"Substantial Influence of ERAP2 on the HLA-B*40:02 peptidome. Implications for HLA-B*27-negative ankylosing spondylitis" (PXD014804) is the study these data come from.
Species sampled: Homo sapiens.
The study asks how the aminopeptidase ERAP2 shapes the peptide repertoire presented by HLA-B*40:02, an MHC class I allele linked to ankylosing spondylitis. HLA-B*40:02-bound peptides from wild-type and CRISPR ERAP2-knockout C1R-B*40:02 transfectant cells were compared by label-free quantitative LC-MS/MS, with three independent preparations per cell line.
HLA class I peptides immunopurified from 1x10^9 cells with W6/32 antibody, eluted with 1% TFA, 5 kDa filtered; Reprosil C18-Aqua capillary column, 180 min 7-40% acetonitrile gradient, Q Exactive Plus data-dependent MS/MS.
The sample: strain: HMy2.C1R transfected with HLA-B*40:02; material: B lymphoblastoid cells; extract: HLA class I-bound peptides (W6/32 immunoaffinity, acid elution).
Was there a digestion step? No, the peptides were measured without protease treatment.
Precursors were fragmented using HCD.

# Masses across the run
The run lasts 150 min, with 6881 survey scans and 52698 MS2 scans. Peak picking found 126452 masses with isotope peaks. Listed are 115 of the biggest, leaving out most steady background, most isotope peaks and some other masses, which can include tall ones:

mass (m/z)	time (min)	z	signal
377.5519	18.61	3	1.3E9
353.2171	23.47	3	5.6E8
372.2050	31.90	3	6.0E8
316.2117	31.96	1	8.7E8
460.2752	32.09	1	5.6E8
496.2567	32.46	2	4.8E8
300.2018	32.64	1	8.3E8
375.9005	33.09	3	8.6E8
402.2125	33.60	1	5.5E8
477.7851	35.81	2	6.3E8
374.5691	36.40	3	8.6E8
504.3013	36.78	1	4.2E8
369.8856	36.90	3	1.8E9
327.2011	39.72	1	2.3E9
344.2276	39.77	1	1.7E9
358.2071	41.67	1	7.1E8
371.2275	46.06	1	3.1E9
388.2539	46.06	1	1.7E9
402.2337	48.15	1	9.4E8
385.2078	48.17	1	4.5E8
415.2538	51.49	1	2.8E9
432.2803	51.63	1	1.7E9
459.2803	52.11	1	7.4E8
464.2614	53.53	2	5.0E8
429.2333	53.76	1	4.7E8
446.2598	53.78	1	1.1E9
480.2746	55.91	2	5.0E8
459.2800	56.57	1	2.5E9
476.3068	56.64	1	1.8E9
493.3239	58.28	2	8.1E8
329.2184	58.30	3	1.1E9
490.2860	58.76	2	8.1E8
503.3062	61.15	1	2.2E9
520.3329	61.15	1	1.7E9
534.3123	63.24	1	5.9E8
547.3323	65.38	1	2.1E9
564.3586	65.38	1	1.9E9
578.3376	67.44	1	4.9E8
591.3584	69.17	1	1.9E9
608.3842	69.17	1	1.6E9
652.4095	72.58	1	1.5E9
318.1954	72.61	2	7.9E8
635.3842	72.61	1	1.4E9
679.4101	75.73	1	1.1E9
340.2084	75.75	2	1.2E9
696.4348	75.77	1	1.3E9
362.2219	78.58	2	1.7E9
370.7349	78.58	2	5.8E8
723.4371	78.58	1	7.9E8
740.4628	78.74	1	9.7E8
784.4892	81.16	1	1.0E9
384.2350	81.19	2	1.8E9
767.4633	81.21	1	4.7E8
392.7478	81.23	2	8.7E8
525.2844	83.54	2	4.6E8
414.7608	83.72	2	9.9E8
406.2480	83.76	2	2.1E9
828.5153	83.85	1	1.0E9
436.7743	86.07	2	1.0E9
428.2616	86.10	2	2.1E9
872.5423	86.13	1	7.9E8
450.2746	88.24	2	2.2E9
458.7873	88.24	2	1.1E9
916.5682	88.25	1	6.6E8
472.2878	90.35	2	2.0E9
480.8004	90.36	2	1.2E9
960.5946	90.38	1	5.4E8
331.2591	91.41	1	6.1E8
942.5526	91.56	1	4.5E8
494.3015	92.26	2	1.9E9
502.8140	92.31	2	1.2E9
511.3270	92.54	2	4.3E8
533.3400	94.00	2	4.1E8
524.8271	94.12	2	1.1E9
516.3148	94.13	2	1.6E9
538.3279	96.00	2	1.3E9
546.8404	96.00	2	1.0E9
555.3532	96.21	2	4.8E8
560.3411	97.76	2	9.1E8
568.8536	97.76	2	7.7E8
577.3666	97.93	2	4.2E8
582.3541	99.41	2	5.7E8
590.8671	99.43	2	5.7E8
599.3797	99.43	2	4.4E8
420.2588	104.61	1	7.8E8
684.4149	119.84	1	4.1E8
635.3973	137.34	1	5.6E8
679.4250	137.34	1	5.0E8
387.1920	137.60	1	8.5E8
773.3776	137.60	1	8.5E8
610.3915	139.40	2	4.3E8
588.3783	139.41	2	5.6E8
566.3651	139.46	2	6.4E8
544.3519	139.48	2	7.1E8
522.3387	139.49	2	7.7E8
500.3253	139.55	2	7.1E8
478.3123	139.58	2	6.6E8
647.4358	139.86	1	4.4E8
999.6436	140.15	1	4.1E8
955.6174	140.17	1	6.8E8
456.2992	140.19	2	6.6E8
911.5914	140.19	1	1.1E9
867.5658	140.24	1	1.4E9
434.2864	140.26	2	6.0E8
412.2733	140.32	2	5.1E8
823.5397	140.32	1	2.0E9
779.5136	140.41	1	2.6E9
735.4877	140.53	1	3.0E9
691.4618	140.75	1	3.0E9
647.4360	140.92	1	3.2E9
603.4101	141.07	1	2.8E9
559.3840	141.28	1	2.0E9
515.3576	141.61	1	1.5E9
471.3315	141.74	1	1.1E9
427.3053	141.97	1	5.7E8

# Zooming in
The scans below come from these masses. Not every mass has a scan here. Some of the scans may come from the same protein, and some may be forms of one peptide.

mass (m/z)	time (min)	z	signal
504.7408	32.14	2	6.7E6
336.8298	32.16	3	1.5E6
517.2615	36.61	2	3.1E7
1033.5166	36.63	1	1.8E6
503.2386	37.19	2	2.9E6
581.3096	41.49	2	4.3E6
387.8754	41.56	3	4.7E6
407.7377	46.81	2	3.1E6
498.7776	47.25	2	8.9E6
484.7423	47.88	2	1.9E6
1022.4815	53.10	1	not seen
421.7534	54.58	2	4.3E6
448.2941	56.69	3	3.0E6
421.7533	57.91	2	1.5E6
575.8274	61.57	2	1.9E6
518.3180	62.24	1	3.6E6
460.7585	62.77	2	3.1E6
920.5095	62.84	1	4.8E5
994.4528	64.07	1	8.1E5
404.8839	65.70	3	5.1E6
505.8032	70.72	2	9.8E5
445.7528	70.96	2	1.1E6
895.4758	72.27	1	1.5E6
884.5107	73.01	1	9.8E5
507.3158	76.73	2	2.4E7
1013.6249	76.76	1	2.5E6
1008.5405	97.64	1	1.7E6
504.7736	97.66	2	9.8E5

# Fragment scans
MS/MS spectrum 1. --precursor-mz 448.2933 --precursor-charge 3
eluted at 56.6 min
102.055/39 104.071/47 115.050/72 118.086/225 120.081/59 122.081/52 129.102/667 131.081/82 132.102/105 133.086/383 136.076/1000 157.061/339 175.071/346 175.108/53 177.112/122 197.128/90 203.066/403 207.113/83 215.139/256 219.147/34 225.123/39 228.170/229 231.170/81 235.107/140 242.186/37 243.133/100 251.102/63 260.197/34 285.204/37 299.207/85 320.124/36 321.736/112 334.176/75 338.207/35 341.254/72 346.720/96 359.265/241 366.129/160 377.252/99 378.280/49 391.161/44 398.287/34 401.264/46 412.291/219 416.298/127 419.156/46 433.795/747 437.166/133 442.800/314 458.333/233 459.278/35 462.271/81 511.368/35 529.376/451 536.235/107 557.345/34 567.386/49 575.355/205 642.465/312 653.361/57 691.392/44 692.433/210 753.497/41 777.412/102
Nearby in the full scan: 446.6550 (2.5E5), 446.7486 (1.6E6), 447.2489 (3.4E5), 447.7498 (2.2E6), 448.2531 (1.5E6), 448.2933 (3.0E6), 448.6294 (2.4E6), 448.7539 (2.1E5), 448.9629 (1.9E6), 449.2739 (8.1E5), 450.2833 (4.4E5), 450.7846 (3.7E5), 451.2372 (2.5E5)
Best hit: unidentified
A peptide near this m/z would explain some peaks: SDYAVKIV, charge 2, m/z 447.75; its peaks: 118.09 is y1; 203.07 is b2; 231.17 is y2; 359.27 is y3; 366.13 is b3; 437.17 is b4; 458.33 is y4; 536.24 is b5; 692.43 is y6; 777.41 is b7

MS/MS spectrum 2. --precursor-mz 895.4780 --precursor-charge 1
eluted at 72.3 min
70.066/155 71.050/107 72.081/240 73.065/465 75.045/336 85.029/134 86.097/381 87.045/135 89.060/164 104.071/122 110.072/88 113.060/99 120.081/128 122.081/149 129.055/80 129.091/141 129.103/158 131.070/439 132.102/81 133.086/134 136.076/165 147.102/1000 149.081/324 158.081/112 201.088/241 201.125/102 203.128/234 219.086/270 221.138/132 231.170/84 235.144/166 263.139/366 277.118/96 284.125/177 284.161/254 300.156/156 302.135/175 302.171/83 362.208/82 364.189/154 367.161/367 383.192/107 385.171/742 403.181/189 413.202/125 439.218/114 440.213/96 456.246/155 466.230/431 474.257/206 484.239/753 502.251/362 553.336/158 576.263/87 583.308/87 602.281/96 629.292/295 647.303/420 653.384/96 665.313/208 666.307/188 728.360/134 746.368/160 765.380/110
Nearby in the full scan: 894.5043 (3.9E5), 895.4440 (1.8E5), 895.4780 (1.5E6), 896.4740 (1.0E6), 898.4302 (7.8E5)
Best hit: AETTVYVI (0.90)
Protein: Phosphoinositide 3-kinase adapter protein 1 (PIK3AP1, Q6ZUJ8)
Peak labels: 72.08 is immonium V; 86.10 is immonium L/I; 132.10 is y1; 136.08 is immonium Y; 201.09 is b2; 231.17 is y2; 284.16 is internal TTV-18; 302.14 is b3; 302.17 is internal TTV; 362.21 is internal VYV; 364.19 is internal TVY; 385.17 is b4-18; 403.18 is b4; 474.26 is a5; 484.24 is b5-18; 502.25 is b5; 647.30 is b6-18; 665.31 is b6; 746.37 is b7-18

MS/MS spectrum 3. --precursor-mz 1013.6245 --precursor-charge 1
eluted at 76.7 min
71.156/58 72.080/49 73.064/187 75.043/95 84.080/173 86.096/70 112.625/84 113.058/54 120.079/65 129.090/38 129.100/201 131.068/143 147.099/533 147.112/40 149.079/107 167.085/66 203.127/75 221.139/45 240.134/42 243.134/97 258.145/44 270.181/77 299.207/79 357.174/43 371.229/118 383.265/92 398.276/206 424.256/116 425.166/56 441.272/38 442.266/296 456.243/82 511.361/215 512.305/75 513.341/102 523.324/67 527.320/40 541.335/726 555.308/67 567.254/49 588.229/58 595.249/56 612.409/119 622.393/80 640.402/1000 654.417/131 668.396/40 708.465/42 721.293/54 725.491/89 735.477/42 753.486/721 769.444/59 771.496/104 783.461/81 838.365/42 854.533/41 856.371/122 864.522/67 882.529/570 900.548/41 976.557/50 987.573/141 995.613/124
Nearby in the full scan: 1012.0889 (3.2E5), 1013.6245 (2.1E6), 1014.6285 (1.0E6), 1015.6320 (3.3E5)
Best hit: LEKAVVLEL (0.99)
Protein: Class E basic helix-loop-helix protein 40 (BHLHE40, O14503) (or a close relative)
Peak labels: 72.08 is immonium V; 84.08 is immonium K-17; 86.10 is immonium L/I; 240.13 is internal EK-18; 243.13 is b2; 258.15 is internal EK; 270.18 is internal AVV; 299.21 is internal KAV; 371.23 is b3; 383.27 is internal AVVL; 398.28 is internal KAVV; 424.26 is b4-18; 441.27 is internal VVLE; 442.27 is b4; 513.34 is a5; 523.32 is b5-18; 541.34 is b5; 612.41 is a6; 622.39 is b6-18; 640.40 is b6; 725.49 is a7; 735.48 is b7-18; 753.49 is b7; 771.50 is y7; 854.53 is a8; 864.52 is b8-18; 882.53 is b8; 900.55 is y8; 995.61 is parent-18

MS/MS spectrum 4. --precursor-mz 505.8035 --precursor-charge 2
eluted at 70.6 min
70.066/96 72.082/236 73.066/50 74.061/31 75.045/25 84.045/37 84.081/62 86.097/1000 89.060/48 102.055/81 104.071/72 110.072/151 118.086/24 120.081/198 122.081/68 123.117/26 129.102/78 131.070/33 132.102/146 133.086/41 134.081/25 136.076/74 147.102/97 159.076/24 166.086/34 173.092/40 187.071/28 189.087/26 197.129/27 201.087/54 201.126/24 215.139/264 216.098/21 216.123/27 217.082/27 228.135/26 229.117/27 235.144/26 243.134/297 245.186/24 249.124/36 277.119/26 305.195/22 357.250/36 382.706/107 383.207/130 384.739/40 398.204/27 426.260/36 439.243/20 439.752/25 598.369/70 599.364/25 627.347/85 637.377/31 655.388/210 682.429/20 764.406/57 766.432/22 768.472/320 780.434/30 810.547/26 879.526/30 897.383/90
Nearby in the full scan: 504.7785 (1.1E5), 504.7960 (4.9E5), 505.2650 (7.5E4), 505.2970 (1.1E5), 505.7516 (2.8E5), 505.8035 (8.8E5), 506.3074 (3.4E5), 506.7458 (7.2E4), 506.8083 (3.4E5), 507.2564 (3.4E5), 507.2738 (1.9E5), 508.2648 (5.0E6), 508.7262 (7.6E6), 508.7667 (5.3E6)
Best hit: LELGPRNVL (0.99)
Protein: V-type proton ATPase subunit S1 (ATP6AP1, Q15904)
Peak labels: 70.07 is immonium P; 72.08 is immonium V; 84.05 is immonium E-18; 86.10 is immonium L/I; 102.06 is immonium E; 132.10 is y1; 215.14 is a2; 243.13 is b2; 384.74 is y7^2+; 598.37 is y5; 655.39 is y6; 768.47 is y7; 780.43 is b7

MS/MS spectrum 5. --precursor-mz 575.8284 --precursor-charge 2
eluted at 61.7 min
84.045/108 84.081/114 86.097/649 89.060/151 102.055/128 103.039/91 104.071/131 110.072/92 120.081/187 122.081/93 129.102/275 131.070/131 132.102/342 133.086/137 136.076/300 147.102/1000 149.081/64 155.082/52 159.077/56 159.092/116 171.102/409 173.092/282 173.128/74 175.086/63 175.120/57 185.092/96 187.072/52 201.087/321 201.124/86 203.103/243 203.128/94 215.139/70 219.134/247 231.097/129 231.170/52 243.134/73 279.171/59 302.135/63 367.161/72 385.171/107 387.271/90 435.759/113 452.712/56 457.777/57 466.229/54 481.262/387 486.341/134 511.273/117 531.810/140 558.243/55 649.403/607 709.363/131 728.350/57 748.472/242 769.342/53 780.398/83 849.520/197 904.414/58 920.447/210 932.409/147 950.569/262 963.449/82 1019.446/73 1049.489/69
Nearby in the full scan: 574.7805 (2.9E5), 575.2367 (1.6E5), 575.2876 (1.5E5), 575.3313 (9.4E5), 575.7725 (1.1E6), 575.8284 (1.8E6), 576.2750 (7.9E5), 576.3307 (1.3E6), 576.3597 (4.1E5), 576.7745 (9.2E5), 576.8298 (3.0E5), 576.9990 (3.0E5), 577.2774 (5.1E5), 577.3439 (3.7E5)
Compared with scan 2, the neutral mass is about 255.17 Da heavier. Recurring here: that scan's b2 and b3. Moved by the same mass: scan 2's y1 to 387.27 (y3 here), y2 to 486.34 (y4 here).
Best hit: AETTVYVIVR (0.99)
Protein: Phosphoinositide 3-kinase adapter protein 1 (PIK3AP1, Q6ZUJ8)
Peak labels: 84.05 is immonium E-18; 86.10 is immonium L/I; 102.06 is immonium E; 136.08 is immonium Y; 173.09 is a2; 175.12 is y1; 201.09 is b2; 302.14 is b3; 385.17 is b4-18; 387.27 is y3; 486.34 is y4; 649.40 is y5; 748.47 is y6; 849.52 is y7; 950.57 is y8

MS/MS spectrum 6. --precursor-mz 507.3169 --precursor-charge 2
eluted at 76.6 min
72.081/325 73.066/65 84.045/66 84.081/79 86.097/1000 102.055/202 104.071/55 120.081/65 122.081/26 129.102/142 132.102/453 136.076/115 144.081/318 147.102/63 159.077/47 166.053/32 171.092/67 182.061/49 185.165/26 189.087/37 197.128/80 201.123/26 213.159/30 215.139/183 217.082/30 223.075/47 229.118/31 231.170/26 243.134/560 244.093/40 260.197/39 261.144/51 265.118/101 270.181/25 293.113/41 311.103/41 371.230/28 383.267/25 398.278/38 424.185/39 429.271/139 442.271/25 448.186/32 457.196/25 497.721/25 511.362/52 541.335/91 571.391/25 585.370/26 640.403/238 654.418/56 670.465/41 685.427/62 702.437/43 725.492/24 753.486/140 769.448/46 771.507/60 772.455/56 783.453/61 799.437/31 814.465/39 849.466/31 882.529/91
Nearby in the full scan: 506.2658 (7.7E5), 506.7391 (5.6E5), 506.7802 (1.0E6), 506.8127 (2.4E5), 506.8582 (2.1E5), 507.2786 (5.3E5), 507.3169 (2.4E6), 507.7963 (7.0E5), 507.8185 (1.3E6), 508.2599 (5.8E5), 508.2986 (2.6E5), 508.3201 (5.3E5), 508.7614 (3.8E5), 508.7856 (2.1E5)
The same neutral mass as scan 3, in a different charge state and at about the same time. Recurring here: scan 3's b2, b3, b4, b5, b6, b7 and b8.
Best hit: LEKAVVLEL (0.98)
Protein: Class E basic helix-loop-helix protein 40 (BHLHE40, O14503) (or a close relative)
Peak labels: 72.08 is immonium V; 84.05 is immonium E-18; 84.08 is immonium K-17; 86.10 is immonium L/I; 102.06 is immonium E; 132.10 is y1; 185.17 is internal VL-28; 213.16 is internal VL; 215.14 is a2; 243.13 is b2; 261.14 is y2; 270.18 is internal AVV; 371.23 is b3; 383.27 is internal AVVL; 398.28 is internal KAVV; 442.27 is b4; 541.34 is b5; 640.40 is b6; 725.49 is a7; 753.49 is b7; 882.53 is b8

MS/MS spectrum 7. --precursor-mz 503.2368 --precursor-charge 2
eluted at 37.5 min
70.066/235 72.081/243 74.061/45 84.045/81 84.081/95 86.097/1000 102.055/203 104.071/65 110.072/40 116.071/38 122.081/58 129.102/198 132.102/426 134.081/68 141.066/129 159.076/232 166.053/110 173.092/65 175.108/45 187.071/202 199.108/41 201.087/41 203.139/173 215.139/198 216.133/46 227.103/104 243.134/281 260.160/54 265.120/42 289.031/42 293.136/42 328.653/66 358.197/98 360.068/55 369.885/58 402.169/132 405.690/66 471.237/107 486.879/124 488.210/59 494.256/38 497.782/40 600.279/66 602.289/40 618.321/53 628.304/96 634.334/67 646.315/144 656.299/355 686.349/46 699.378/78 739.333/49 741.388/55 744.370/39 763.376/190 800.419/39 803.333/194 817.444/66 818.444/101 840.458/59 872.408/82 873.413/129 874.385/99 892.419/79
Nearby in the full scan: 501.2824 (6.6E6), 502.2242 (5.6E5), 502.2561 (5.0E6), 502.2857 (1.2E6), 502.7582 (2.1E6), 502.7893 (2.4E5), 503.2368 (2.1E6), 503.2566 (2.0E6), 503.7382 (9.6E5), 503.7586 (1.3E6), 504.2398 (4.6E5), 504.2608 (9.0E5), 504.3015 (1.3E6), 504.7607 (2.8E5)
Best hit: REDSPAM(ox)AL (0.98)
Protein: Mediator of RNA polymerase II transcription subunit 14 (MED14, O60244)
Peak labels: 70.07 is immonium P; 84.05 is immonium E-18; 86.10 is immonium L/I; 102.06 is immonium E; 132.10 is y1; 203.14 is y2; 293.14 is b5^2+; 328.65 is b6^2+; 402.17 is b7^2+; 471.24 is parent-64^2+; 488.21 is b4; 628.30 is a6; 656.30 is b6; 739.33 is b7-64; 803.33 is b7

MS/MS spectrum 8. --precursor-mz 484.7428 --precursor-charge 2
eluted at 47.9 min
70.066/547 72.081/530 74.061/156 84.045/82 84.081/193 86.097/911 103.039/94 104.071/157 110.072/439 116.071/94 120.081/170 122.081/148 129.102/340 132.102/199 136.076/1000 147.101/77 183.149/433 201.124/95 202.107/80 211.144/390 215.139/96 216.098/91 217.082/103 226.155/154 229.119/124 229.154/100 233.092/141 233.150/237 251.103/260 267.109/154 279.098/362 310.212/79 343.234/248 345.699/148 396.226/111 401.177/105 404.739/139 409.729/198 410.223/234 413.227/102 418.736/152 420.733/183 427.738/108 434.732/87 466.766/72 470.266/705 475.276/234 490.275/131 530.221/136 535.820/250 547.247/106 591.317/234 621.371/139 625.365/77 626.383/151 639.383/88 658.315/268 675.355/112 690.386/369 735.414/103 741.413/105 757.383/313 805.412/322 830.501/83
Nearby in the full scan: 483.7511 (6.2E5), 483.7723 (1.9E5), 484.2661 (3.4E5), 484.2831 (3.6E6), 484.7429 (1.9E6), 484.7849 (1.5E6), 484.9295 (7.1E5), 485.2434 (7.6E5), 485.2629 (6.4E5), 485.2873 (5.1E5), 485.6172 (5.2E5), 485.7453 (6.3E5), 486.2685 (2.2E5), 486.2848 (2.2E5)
Best hit: YDVTM(ox)PKV (0.90)
Protein: Neuroblast differentiation-associated protein AHNAK (AHNAK, Q09666)
Peak labels: 70.07 is immonium P; 72.08 is immonium V; 74.06 is immonium T; 84.08 is immonium K-17; 136.08 is immonium Y; 229.15 is y2-17; 251.10 is a2; 279.10 is b2; 343.23 is y3; 345.70 is y6^2+; 591.32 is y5; 690.39 is y6; 741.41 is y7-64; 805.41 is y7

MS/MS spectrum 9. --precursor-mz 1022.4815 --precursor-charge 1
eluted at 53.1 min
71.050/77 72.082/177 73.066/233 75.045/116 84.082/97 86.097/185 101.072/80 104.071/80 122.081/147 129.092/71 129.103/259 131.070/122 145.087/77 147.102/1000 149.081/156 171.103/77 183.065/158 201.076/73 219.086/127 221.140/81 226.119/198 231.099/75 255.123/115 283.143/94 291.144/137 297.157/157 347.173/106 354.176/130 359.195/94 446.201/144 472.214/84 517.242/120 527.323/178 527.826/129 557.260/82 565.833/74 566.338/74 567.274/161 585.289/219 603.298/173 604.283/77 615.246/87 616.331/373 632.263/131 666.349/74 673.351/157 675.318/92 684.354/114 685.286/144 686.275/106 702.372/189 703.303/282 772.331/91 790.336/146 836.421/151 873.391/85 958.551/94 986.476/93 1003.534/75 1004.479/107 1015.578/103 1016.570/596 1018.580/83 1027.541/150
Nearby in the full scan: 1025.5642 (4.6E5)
Best hit: GEYGPQASTL (0.99)
Protein: Syntaxin-binding protein 4 (STXBP4, Q6ZWJ1)
Peak labels: 86.10 is immonium L/I; 101.07 is immonium Q; 297.16 is internal PQA; 354.18 is internal GPQA; 446.20 is internal YGPQ; 615.25 is b6-17; 616.33 is y6; 632.26 is b6; 673.35 is y7; 685.29 is b7-18; 686.28 is b7-17; 703.30 is b7; 772.33 is b8-18; 790.34 is b8; 836.42 is y8; 1004.48 is parent-18

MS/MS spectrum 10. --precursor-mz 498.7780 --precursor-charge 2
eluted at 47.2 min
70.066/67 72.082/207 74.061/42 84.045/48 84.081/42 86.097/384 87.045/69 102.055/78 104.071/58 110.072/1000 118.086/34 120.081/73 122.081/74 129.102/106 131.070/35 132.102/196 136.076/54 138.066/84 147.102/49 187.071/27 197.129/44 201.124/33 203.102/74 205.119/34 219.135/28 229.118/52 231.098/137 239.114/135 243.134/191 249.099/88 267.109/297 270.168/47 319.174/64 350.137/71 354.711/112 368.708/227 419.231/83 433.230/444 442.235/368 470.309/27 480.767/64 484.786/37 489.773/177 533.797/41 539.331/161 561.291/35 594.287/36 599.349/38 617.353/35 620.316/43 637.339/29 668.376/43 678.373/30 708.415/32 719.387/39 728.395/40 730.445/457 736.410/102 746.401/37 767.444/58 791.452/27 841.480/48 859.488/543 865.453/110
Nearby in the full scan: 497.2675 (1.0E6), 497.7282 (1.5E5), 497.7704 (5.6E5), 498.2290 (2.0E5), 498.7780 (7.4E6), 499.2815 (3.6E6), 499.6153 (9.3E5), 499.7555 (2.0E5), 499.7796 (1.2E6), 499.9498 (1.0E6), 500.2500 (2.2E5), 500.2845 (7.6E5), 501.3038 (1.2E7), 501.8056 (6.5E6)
Best hit: HETRLVEI (0.99)
Protein: Prelamin-A/C (LMNA, P02545)
Peak labels: 72.08 is immonium V; 74.06 is immonium T; 84.05 is immonium E-18; 86.10 is immonium L/I; 102.06 is immonium E; 110.07 is immonium H; 132.10 is y1; 201.12 is internal VE-28; 203.10 is internal ET-28; 229.12 is internal VE; 231.10 is internal ET; 239.11 is a2; 243.13 is y2-18; 249.10 is b2-18; 267.11 is b2; 319.17 is b5^2+; 368.71 is b6^2+; 433.23 is b7^2+; 470.31 is internal TRLV; 489.77 is parent-18^2+; 620.32 is b5-17; 637.34 is b5; 708.42 is a6; 719.39 is b6-17; 730.45 is y6; 736.41 is b6; 841.48 is y7-18; 859.49 is y7; 865.45 is b7

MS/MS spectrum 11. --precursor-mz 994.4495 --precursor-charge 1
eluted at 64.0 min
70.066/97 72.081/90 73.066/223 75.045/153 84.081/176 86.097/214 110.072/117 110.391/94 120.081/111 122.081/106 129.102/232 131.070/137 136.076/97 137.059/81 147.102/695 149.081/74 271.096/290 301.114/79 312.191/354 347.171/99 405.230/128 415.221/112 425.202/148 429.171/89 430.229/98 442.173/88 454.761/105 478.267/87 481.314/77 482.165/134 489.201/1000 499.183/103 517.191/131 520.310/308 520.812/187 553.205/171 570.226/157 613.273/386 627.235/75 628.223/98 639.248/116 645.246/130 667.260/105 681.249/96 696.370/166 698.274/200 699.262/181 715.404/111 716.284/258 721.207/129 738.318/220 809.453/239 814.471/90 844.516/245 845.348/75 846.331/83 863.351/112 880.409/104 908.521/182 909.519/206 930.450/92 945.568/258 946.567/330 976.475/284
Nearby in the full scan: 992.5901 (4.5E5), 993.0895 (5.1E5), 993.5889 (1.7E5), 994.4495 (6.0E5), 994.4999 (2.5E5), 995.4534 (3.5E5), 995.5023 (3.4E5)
Best hit: SENGEQAFL (0.99)
Protein: UBX domain-containing protein 11 (UBXN11, Q5T124)
Peak labels: 86.10 is immonium L/I; 120.08 is immonium F; 478.27 is y4; 499.18 is b5-18; 517.19 is b5; 627.24 is b6-18; 628.22 is b6-17; 645.25 is b6; 698.27 is b7-18; 699.26 is b7-17; 716.28 is b7; 845.35 is b8-18; 846.33 is b8-17; 863.35 is b8

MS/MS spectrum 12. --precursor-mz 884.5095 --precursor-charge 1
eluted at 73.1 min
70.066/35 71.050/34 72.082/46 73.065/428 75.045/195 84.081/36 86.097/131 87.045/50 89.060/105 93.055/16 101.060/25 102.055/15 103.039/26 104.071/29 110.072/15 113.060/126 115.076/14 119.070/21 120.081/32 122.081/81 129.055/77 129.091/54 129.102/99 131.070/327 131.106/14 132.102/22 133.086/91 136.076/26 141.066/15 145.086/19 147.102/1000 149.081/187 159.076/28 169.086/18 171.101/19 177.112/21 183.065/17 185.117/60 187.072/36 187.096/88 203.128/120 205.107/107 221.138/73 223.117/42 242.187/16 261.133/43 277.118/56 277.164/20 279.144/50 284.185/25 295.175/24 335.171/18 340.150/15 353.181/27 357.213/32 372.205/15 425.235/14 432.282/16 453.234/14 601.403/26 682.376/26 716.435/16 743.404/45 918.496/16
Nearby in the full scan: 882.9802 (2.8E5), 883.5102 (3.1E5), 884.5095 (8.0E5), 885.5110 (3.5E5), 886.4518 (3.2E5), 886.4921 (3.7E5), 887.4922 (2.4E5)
Best hit: (pyro)-QEVLKTAL (0.90)
Protein: Small ribosomal subunit protein eS12 (RPS12, P25398)
Peak labels: 72.08 is immonium V; 84.08 is immonium K-17; 86.10 is immonium L/I; 102.06 is immonium E; 132.10 is y1; 340.15 is b3; 432.28 is y4; 453.23 is b4; 682.38 is b6

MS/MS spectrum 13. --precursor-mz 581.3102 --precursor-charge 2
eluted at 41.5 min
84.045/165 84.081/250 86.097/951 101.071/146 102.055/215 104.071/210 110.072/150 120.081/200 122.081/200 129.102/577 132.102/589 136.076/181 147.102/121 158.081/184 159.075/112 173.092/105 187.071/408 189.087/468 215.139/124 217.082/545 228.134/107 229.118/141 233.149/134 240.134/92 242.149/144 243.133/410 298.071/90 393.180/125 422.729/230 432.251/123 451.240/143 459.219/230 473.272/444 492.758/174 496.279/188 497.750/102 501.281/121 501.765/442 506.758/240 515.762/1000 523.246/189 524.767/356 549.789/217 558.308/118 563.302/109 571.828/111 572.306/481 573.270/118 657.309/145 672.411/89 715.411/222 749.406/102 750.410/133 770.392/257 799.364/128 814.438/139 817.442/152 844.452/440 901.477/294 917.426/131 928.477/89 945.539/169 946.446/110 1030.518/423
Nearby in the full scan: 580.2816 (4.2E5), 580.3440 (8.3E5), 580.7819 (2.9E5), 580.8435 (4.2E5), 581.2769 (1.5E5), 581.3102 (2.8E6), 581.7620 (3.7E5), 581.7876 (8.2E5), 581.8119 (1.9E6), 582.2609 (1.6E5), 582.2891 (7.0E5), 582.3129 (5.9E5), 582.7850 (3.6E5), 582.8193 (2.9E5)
Best hit: SEKRTLEGEL (0.99)
Protein: Prelamin-A/C (LMNA, P02545)
Peak labels: 84.05 is immonium E-18; 84.08 is immonium K-17; 86.10 is immonium L/I; 102.06 is immonium E; 132.10 is y1; 159.08 is internal EG-28; 187.07 is internal EG; 189.09 is a2; 215.14 is internal TL; 217.08 is b2; 243.13 is y2-18; 422.73 is b7^2+; 451.24 is b8^2+; 473.27 is y8^2+; 501.28 is b4; 506.76 is b9-18^2+; 515.76 is b9^2+; 572.31 is parent-18^2+; 715.41 is b6; 817.44 is y7; 844.45 is b7; 901.48 is b8; 945.54 is y8; 1030.52 is b9

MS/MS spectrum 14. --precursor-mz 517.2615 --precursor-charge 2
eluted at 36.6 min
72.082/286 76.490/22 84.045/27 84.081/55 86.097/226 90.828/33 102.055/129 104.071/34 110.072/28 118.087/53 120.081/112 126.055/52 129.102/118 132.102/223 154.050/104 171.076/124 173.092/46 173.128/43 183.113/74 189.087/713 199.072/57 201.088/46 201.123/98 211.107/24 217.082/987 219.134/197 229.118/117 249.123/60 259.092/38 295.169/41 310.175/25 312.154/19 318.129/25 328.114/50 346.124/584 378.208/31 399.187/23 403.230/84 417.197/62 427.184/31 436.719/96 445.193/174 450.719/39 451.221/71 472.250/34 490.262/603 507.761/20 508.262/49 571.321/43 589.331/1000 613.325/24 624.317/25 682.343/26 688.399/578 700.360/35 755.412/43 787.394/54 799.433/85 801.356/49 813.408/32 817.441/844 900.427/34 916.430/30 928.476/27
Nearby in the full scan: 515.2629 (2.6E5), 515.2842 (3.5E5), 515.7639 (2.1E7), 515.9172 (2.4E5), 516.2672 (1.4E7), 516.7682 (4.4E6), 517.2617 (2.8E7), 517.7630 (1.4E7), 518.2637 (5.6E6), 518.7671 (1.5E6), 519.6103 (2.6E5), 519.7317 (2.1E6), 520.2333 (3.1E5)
Best hit: SEEVVSREV (0.99)
Protein: Prelamin-A/C (LMNA, P02545)
Peak labels: 72.08 is immonium V; 84.05 is immonium E-18; 102.06 is immonium E; 118.09 is y1; 189.09 is a2; 199.07 is b2-18; 217.08 is b2; 229.12 is y2-18; 259.09 is internal EE; 295.17 is y5^2+; 318.13 is a3; 328.11 is b3-18; 346.12 is b3; 403.23 is y3; 417.20 is a4; 427.18 is b4-18; 445.19 is b4; 472.25 is y4-18; 490.26 is y4; 508.26 is parent-18^2+; 571.32 is y5-18; 589.33 is y5; 688.40 is y6; 787.39 is b7; 799.43 is y7-18; 817.44 is y7; 916.43 is b8; 928.48 is y8-18

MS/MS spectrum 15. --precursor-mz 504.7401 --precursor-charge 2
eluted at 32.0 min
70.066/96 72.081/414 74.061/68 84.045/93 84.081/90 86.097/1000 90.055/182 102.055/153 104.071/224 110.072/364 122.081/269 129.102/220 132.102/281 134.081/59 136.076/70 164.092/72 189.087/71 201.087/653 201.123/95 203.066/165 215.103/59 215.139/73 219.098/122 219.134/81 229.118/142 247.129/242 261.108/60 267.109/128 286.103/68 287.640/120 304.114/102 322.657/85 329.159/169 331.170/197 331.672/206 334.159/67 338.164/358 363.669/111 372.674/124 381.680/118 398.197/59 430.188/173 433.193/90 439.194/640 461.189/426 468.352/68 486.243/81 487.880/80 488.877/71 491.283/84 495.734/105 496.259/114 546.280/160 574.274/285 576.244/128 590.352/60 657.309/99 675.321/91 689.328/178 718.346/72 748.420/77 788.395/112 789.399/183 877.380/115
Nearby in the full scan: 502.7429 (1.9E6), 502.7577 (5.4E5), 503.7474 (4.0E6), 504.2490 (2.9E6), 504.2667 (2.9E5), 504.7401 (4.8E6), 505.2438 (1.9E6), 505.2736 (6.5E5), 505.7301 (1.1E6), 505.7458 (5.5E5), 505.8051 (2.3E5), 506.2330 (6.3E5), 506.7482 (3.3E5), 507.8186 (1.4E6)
Best hit: HEGHITSDL (0.99)
Protein: V-type proton ATPase subunit S1 (ATP6AP1, Q15904)
Peak labels: 74.06 is immonium T; 84.05 is immonium E-18; 86.10 is immonium L/I; 102.06 is immonium E; 110.07 is immonium H; 132.10 is y1; 189.09 is internal TS; 203.07 is internal SD; 215.14 is internal IT; 229.12 is y2-18; 247.13 is y2; 267.11 is b2; 286.10 is internal TSD-18; 287.64 is b5^2+; 304.11 is internal TSD; 329.16 is b6-18^2+; 334.16 is y3; 338.16 is b6^2+; 372.67 is b7-18^2+; 381.68 is b7^2+; 430.19 is b8-18^2+; 433.19 is a4; 439.19 is b8^2+; 461.19 is b4; 495.73 is parent-18^2+; 546.28 is a5; 574.27 is b5; 657.31 is b6-18; 675.32 is b6; 877.38 is b8

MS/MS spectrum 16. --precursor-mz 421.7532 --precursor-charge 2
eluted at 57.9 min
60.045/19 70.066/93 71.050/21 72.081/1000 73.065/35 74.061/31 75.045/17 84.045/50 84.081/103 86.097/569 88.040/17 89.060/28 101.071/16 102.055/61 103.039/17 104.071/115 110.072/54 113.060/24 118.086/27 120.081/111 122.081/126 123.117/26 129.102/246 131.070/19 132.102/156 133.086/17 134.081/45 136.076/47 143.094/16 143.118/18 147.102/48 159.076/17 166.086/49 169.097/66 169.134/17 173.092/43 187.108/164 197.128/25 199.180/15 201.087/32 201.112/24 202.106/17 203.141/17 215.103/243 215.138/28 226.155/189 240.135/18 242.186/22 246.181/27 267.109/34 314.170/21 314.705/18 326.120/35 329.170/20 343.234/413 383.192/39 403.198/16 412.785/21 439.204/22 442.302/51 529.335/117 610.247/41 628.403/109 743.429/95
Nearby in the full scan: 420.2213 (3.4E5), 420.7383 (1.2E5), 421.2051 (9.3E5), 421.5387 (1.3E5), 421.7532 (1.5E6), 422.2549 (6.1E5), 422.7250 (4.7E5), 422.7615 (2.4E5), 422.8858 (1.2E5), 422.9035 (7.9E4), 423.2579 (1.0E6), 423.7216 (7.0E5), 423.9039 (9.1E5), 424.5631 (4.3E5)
Best hit: VDVSVPKV (0.99)
Protein: Neuroblast differentiation-associated protein AHNAK (AHNAK, Q09666)
Peak labels: 60.05 is immonium S; 70.07 is immonium P; 72.08 is immonium V; 84.08 is immonium K-17; 88.04 is immonium D; 118.09 is y1; 169.13 is internal VP-28; 187.11 is a2; 197.13 is internal VP; 215.10 is b2; 226.16 is internal PK; 246.18 is y2; 314.17 is b3; 314.71 is y6^2+; 343.23 is y3; 383.19 is b4-18; 442.30 is y4; 529.34 is y5; 628.40 is y6; 743.43 is y7

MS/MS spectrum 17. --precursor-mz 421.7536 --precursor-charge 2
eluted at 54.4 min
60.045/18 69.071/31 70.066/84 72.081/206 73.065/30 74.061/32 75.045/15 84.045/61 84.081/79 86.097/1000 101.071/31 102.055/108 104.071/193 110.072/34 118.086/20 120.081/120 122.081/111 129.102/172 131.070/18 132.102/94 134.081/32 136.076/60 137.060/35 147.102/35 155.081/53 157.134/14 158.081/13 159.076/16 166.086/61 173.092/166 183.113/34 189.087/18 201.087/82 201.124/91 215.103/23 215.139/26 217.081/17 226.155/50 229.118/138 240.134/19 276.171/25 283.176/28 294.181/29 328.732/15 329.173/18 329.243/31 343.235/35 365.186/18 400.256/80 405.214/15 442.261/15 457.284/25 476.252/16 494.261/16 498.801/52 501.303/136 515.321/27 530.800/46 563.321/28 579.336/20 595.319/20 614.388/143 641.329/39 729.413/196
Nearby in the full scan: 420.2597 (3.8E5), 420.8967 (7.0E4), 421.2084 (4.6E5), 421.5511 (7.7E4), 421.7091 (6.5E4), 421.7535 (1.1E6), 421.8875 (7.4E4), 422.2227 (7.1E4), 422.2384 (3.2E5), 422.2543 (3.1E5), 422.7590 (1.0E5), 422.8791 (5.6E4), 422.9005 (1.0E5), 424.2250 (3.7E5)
Best hit: IDITGPKV (0.99)
Protein: Neuroblast differentiation-associated protein AHNAK (AHNAK, Q09666)
Peak labels: 70.07 is immonium P; 72.08 is immonium V; 74.06 is immonium T; 84.08 is immonium K-17; 86.10 is immonium L/I; 118.09 is y1; 155.08 is internal GP; 159.08 is internal TG; 201.12 is a2; 215.14 is internal IT; 226.16 is internal PK; 229.12 is b2; 283.18 is internal GPK; 343.24 is y3; 400.26 is y4; 501.30 is y5; 614.39 is y6; 729.41 is y7

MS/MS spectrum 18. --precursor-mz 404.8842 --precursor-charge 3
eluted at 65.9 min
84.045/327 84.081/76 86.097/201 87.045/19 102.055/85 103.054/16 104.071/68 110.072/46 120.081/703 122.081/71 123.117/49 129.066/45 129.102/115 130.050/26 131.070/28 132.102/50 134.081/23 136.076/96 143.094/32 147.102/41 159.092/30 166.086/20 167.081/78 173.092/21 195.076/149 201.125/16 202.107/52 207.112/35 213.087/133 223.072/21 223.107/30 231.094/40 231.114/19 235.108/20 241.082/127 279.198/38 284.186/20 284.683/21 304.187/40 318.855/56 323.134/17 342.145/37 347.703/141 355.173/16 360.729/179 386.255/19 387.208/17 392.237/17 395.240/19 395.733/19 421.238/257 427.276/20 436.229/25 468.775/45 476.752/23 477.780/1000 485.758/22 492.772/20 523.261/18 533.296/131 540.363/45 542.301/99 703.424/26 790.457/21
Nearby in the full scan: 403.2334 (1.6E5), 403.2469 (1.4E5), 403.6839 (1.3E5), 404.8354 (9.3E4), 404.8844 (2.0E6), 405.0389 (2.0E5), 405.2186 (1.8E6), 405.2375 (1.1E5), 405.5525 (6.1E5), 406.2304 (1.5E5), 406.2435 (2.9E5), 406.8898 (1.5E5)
Best hit: EEFSYIRRL (0.99)
Protein: INO80 complex subunit C (INO80C, Q6PI98)
Peak labels: 84.05 is immonium E-18; 86.10 is immonium L/I; 102.06 is a1; 120.08 is immonium F; 132.10 is y1; 136.08 is immonium Y; 207.11 is internal FS-28; 235.11 is internal FS; 241.08 is b2-18; 279.20 is y4^2+; 318.86 is y7^3+; 360.73 is y5^2+; 395.24 is y6-18^2+; 395.73 is y6-17^2+; 427.28 is y3-17; 468.78 is y7-18^2+; 477.78 is y7^2+; 533.30 is y8-18^2+; 540.36 is y4-17; 542.30 is y8^2+; 703.42 is y5-17; 790.46 is y6-17

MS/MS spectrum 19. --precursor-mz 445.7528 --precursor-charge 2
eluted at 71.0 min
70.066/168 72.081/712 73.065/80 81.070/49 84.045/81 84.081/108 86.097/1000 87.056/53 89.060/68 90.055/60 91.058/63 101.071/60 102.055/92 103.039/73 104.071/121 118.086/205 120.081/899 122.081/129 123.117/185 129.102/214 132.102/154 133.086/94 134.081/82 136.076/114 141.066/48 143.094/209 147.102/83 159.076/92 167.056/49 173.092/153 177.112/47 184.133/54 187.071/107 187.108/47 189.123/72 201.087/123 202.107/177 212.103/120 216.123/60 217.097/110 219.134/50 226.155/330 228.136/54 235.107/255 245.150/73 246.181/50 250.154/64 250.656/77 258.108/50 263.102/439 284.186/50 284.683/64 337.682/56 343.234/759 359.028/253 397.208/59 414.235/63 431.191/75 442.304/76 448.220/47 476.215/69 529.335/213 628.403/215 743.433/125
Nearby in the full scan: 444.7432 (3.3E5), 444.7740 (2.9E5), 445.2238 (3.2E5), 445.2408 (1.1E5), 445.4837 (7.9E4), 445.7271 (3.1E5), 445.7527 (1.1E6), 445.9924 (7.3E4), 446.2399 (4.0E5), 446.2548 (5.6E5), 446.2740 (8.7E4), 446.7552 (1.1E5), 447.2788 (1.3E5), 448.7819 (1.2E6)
Best hit: FDVSVPKV (0.99)
Protein: Neuroblast differentiation-associated protein AHNAK (AHNAK, Q09666)
Peak labels: 70.07 is immonium P; 72.08 is immonium V; 84.08 is immonium K-17; 118.09 is y1; 120.08 is immonium F; 187.11 is internal VS; 226.16 is internal PK; 235.11 is a2; 246.18 is y2; 263.10 is b2; 343.23 is y3; 431.19 is b4-18; 442.30 is y4; 529.34 is y5; 628.40 is y6; 743.43 is y7

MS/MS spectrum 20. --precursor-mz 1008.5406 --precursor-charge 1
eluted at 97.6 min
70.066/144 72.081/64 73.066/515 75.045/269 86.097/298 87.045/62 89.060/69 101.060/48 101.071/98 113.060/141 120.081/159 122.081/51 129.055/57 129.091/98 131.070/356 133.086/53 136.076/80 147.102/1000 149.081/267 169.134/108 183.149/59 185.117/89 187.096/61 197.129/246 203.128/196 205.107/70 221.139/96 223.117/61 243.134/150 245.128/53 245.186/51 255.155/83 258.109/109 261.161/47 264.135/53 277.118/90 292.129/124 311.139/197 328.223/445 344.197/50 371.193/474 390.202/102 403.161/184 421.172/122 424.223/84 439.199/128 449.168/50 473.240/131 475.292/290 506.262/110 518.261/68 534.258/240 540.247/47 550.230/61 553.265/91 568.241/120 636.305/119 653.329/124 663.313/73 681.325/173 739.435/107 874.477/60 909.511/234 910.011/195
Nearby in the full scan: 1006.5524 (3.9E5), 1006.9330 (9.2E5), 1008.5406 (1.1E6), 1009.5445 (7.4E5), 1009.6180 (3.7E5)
Best hit: IEQYFPVL (0.99)
Protein: UAP56-interacting factor (FYTTD1, Q96QD9)
Peak labels: 70.07 is immonium P; 72.08 is immonium V; 86.10 is immonium L/I; 101.07 is immonium Q; 120.08 is immonium F; 136.08 is immonium Y; 243.13 is b2; 328.22 is y3; 344.20 is internal FPV; 371.19 is b3; 403.16 is internal EQY-18; 421.17 is internal EQY; 439.20 is internal QYF; 475.29 is y4; 506.26 is a4; 534.26 is b4; 568.24 is internal EQYF; 653.33 is a5; 663.31 is b5-18; 681.33 is b5

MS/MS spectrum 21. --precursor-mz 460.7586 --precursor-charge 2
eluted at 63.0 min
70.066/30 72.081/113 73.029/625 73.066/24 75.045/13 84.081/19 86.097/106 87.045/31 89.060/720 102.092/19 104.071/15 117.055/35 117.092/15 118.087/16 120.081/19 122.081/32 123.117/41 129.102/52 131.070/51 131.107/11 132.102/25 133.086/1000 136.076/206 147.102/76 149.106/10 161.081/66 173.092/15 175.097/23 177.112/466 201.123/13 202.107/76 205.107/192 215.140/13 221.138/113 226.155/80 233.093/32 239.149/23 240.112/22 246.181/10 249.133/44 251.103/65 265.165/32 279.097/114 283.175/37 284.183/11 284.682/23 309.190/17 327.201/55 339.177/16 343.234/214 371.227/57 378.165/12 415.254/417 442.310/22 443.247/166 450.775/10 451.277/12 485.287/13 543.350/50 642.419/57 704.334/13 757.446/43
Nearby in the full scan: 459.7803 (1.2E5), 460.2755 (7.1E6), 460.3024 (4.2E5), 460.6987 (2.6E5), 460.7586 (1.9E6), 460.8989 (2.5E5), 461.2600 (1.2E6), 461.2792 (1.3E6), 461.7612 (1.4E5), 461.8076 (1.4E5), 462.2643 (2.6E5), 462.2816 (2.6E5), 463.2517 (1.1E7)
Best hit: YDVTVPKV (0.99)
Protein: Neuroblast differentiation-associated protein AHNAK (AHNAK, Q09666)
Peak labels: 70.07 is immonium P; 72.08 is immonium V; 84.08 is immonium K-17; 118.09 is y1; 136.08 is immonium Y; 246.18 is y2; 251.10 is a2; 279.10 is b2; 343.23 is y3; 378.17 is b3; 543.35 is y5; 642.42 is y6; 757.45 is y7

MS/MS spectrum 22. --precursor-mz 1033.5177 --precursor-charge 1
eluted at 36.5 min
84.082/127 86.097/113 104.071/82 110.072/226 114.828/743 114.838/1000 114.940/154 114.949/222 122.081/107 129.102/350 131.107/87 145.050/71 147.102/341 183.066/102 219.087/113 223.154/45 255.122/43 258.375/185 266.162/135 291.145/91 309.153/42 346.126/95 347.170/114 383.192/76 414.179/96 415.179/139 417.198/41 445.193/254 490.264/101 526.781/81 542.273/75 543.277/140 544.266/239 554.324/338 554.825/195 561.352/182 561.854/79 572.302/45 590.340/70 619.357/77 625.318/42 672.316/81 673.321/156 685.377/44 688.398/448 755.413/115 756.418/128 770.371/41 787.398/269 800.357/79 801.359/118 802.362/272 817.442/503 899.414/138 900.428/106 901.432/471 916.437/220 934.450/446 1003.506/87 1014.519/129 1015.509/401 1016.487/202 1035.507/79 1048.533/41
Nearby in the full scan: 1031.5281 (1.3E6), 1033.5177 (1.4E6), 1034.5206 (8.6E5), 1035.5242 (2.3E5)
Same neutral mass as scan 14, at another charge and at about the same time. Shared peaks include that scan's b3, b4, b7, b8, y4, y6 and y7.
Best hit: SEEVVSREV (0.99)
Protein: Prelamin-A/C (LMNA, P02545)
Peak labels: 346.13 is b3; 417.20 is a4; 445.19 is b4; 490.26 is y4; 544.27 is b5; 572.30 is y5-17; 688.40 is y6; 770.37 is b7-17; 787.40 is b7; 817.44 is y7; 899.41 is b8-17; 916.44 is b8; 1015.51 is parent-18; 1016.49 is parent-17

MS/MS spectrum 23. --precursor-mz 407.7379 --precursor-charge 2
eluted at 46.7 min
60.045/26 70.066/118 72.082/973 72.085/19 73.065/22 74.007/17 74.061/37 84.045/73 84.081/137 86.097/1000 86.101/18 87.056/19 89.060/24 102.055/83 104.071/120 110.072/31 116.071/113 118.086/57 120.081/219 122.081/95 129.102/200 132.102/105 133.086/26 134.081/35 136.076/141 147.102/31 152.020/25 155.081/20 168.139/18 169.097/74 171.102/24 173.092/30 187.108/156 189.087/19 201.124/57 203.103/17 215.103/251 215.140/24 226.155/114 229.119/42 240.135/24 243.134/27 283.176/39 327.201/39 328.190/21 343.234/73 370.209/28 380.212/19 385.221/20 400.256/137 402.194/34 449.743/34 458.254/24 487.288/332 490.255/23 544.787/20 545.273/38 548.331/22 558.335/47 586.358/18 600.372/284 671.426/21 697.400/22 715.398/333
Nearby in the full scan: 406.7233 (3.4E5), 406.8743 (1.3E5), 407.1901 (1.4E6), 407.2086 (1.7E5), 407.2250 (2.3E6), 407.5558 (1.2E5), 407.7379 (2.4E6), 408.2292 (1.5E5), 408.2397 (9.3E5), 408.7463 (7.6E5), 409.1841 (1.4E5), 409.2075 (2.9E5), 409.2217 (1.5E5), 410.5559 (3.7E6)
Best hit: VDISGPKV (0.98)
Protein: Neuroblast differentiation-associated protein AHNAK (AHNAK, Q09666)
Peak labels: 60.05 is immonium S; 70.07 is immonium P; 72.08 is immonium V; 84.08 is immonium K-17; 86.10 is immonium L/I; 118.09 is y1; 155.08 is internal GP; 187.11 is a2; 201.12 is internal IS; 215.10 is b2; 226.16 is internal PK; 229.12 is internal DI; 283.18 is internal GPK; 328.19 is b3; 343.23 is y3; 370.21 is internal SGPK; 400.26 is y4; 487.29 is y5; 600.37 is y6; 715.40 is y7

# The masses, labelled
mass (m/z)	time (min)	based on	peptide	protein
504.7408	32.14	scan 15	HEGHITSDL	ATP6AP1
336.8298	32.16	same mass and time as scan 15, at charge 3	HEGHITSDL	ATP6AP1
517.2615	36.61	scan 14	SEEVVSREV	LMNA
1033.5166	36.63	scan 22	SEEVVSREV	LMNA
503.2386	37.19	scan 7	REDSPAM(ox)AL	MED14
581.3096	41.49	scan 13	SEKRTLEGEL	LMNA
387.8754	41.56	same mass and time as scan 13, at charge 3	SEKRTLEGEL	LMNA
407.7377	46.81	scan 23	VDISGPKV	AHNAK
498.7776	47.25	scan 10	HETRLVEI	LMNA
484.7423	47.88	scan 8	YDVTM(ox)PKV	AHNAK
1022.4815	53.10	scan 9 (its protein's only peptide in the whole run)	GEYGPQASTL	STXBP4 (rests on one peptide)
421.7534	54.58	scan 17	IDITGPKV	AHNAK
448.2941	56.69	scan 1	unlabelled	-
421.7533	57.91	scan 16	VDVSVPKV	AHNAK
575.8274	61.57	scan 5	AETTVYVIVR	PIK3AP1
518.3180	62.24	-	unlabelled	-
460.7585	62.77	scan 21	YDVTVPKV	AHNAK
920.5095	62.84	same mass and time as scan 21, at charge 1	YDVTVPKV	AHNAK
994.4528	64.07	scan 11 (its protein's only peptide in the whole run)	SENGEQAFL	UBXN11 (rests on one peptide)
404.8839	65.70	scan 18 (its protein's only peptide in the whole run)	EEFSYIRRL	INO80C (rests on one peptide)
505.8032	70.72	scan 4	LELGPRNVL	ATP6AP1
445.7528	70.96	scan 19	FDVSVPKV	AHNAK
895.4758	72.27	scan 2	AETTVYVI	PIK3AP1
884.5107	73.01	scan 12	(pyro)-QEVLKTAL	RPS12
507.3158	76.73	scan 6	LEKAVVLEL	BHLHE40 (or a close relative)
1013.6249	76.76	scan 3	LEKAVVLEL	BHLHE40 (or a close relative)
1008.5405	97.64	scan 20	IEQYFPVL	FYTTD1
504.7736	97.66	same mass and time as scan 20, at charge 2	IEQYFPVL	FYTTD1

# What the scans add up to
- Scans 2 and 5: 2 peptides of Phosphoinositide 3-kinase adapter protein 1 (PIK3AP1, Q6ZUJ8). These scans cover residues 190-199 of its 805 residues.
- Scans 4 and 15: 2 peptides of V-type proton ATPase subunit S1 (ATP6AP1, Q15904). These scans cover residues 64-72 and 82-90 of its 470 residues.
- Scans 8, 16, 17, 19, 21 and 23: 6 peptides of Neuroblast differentiation-associated protein AHNAK (AHNAK, Q09666). These scans cover residues 836-843, 906-913, 1213-1220, 1469-1476, 3378-3385 and 4867-4874 of its 5890 residues.
- Scans 10, 13, 14 and 22: 3 peptides of Prelamin-A/C (LMNA, P02545). These scans cover residues 66-74, 153-162 and 222-229 of its 664 residues.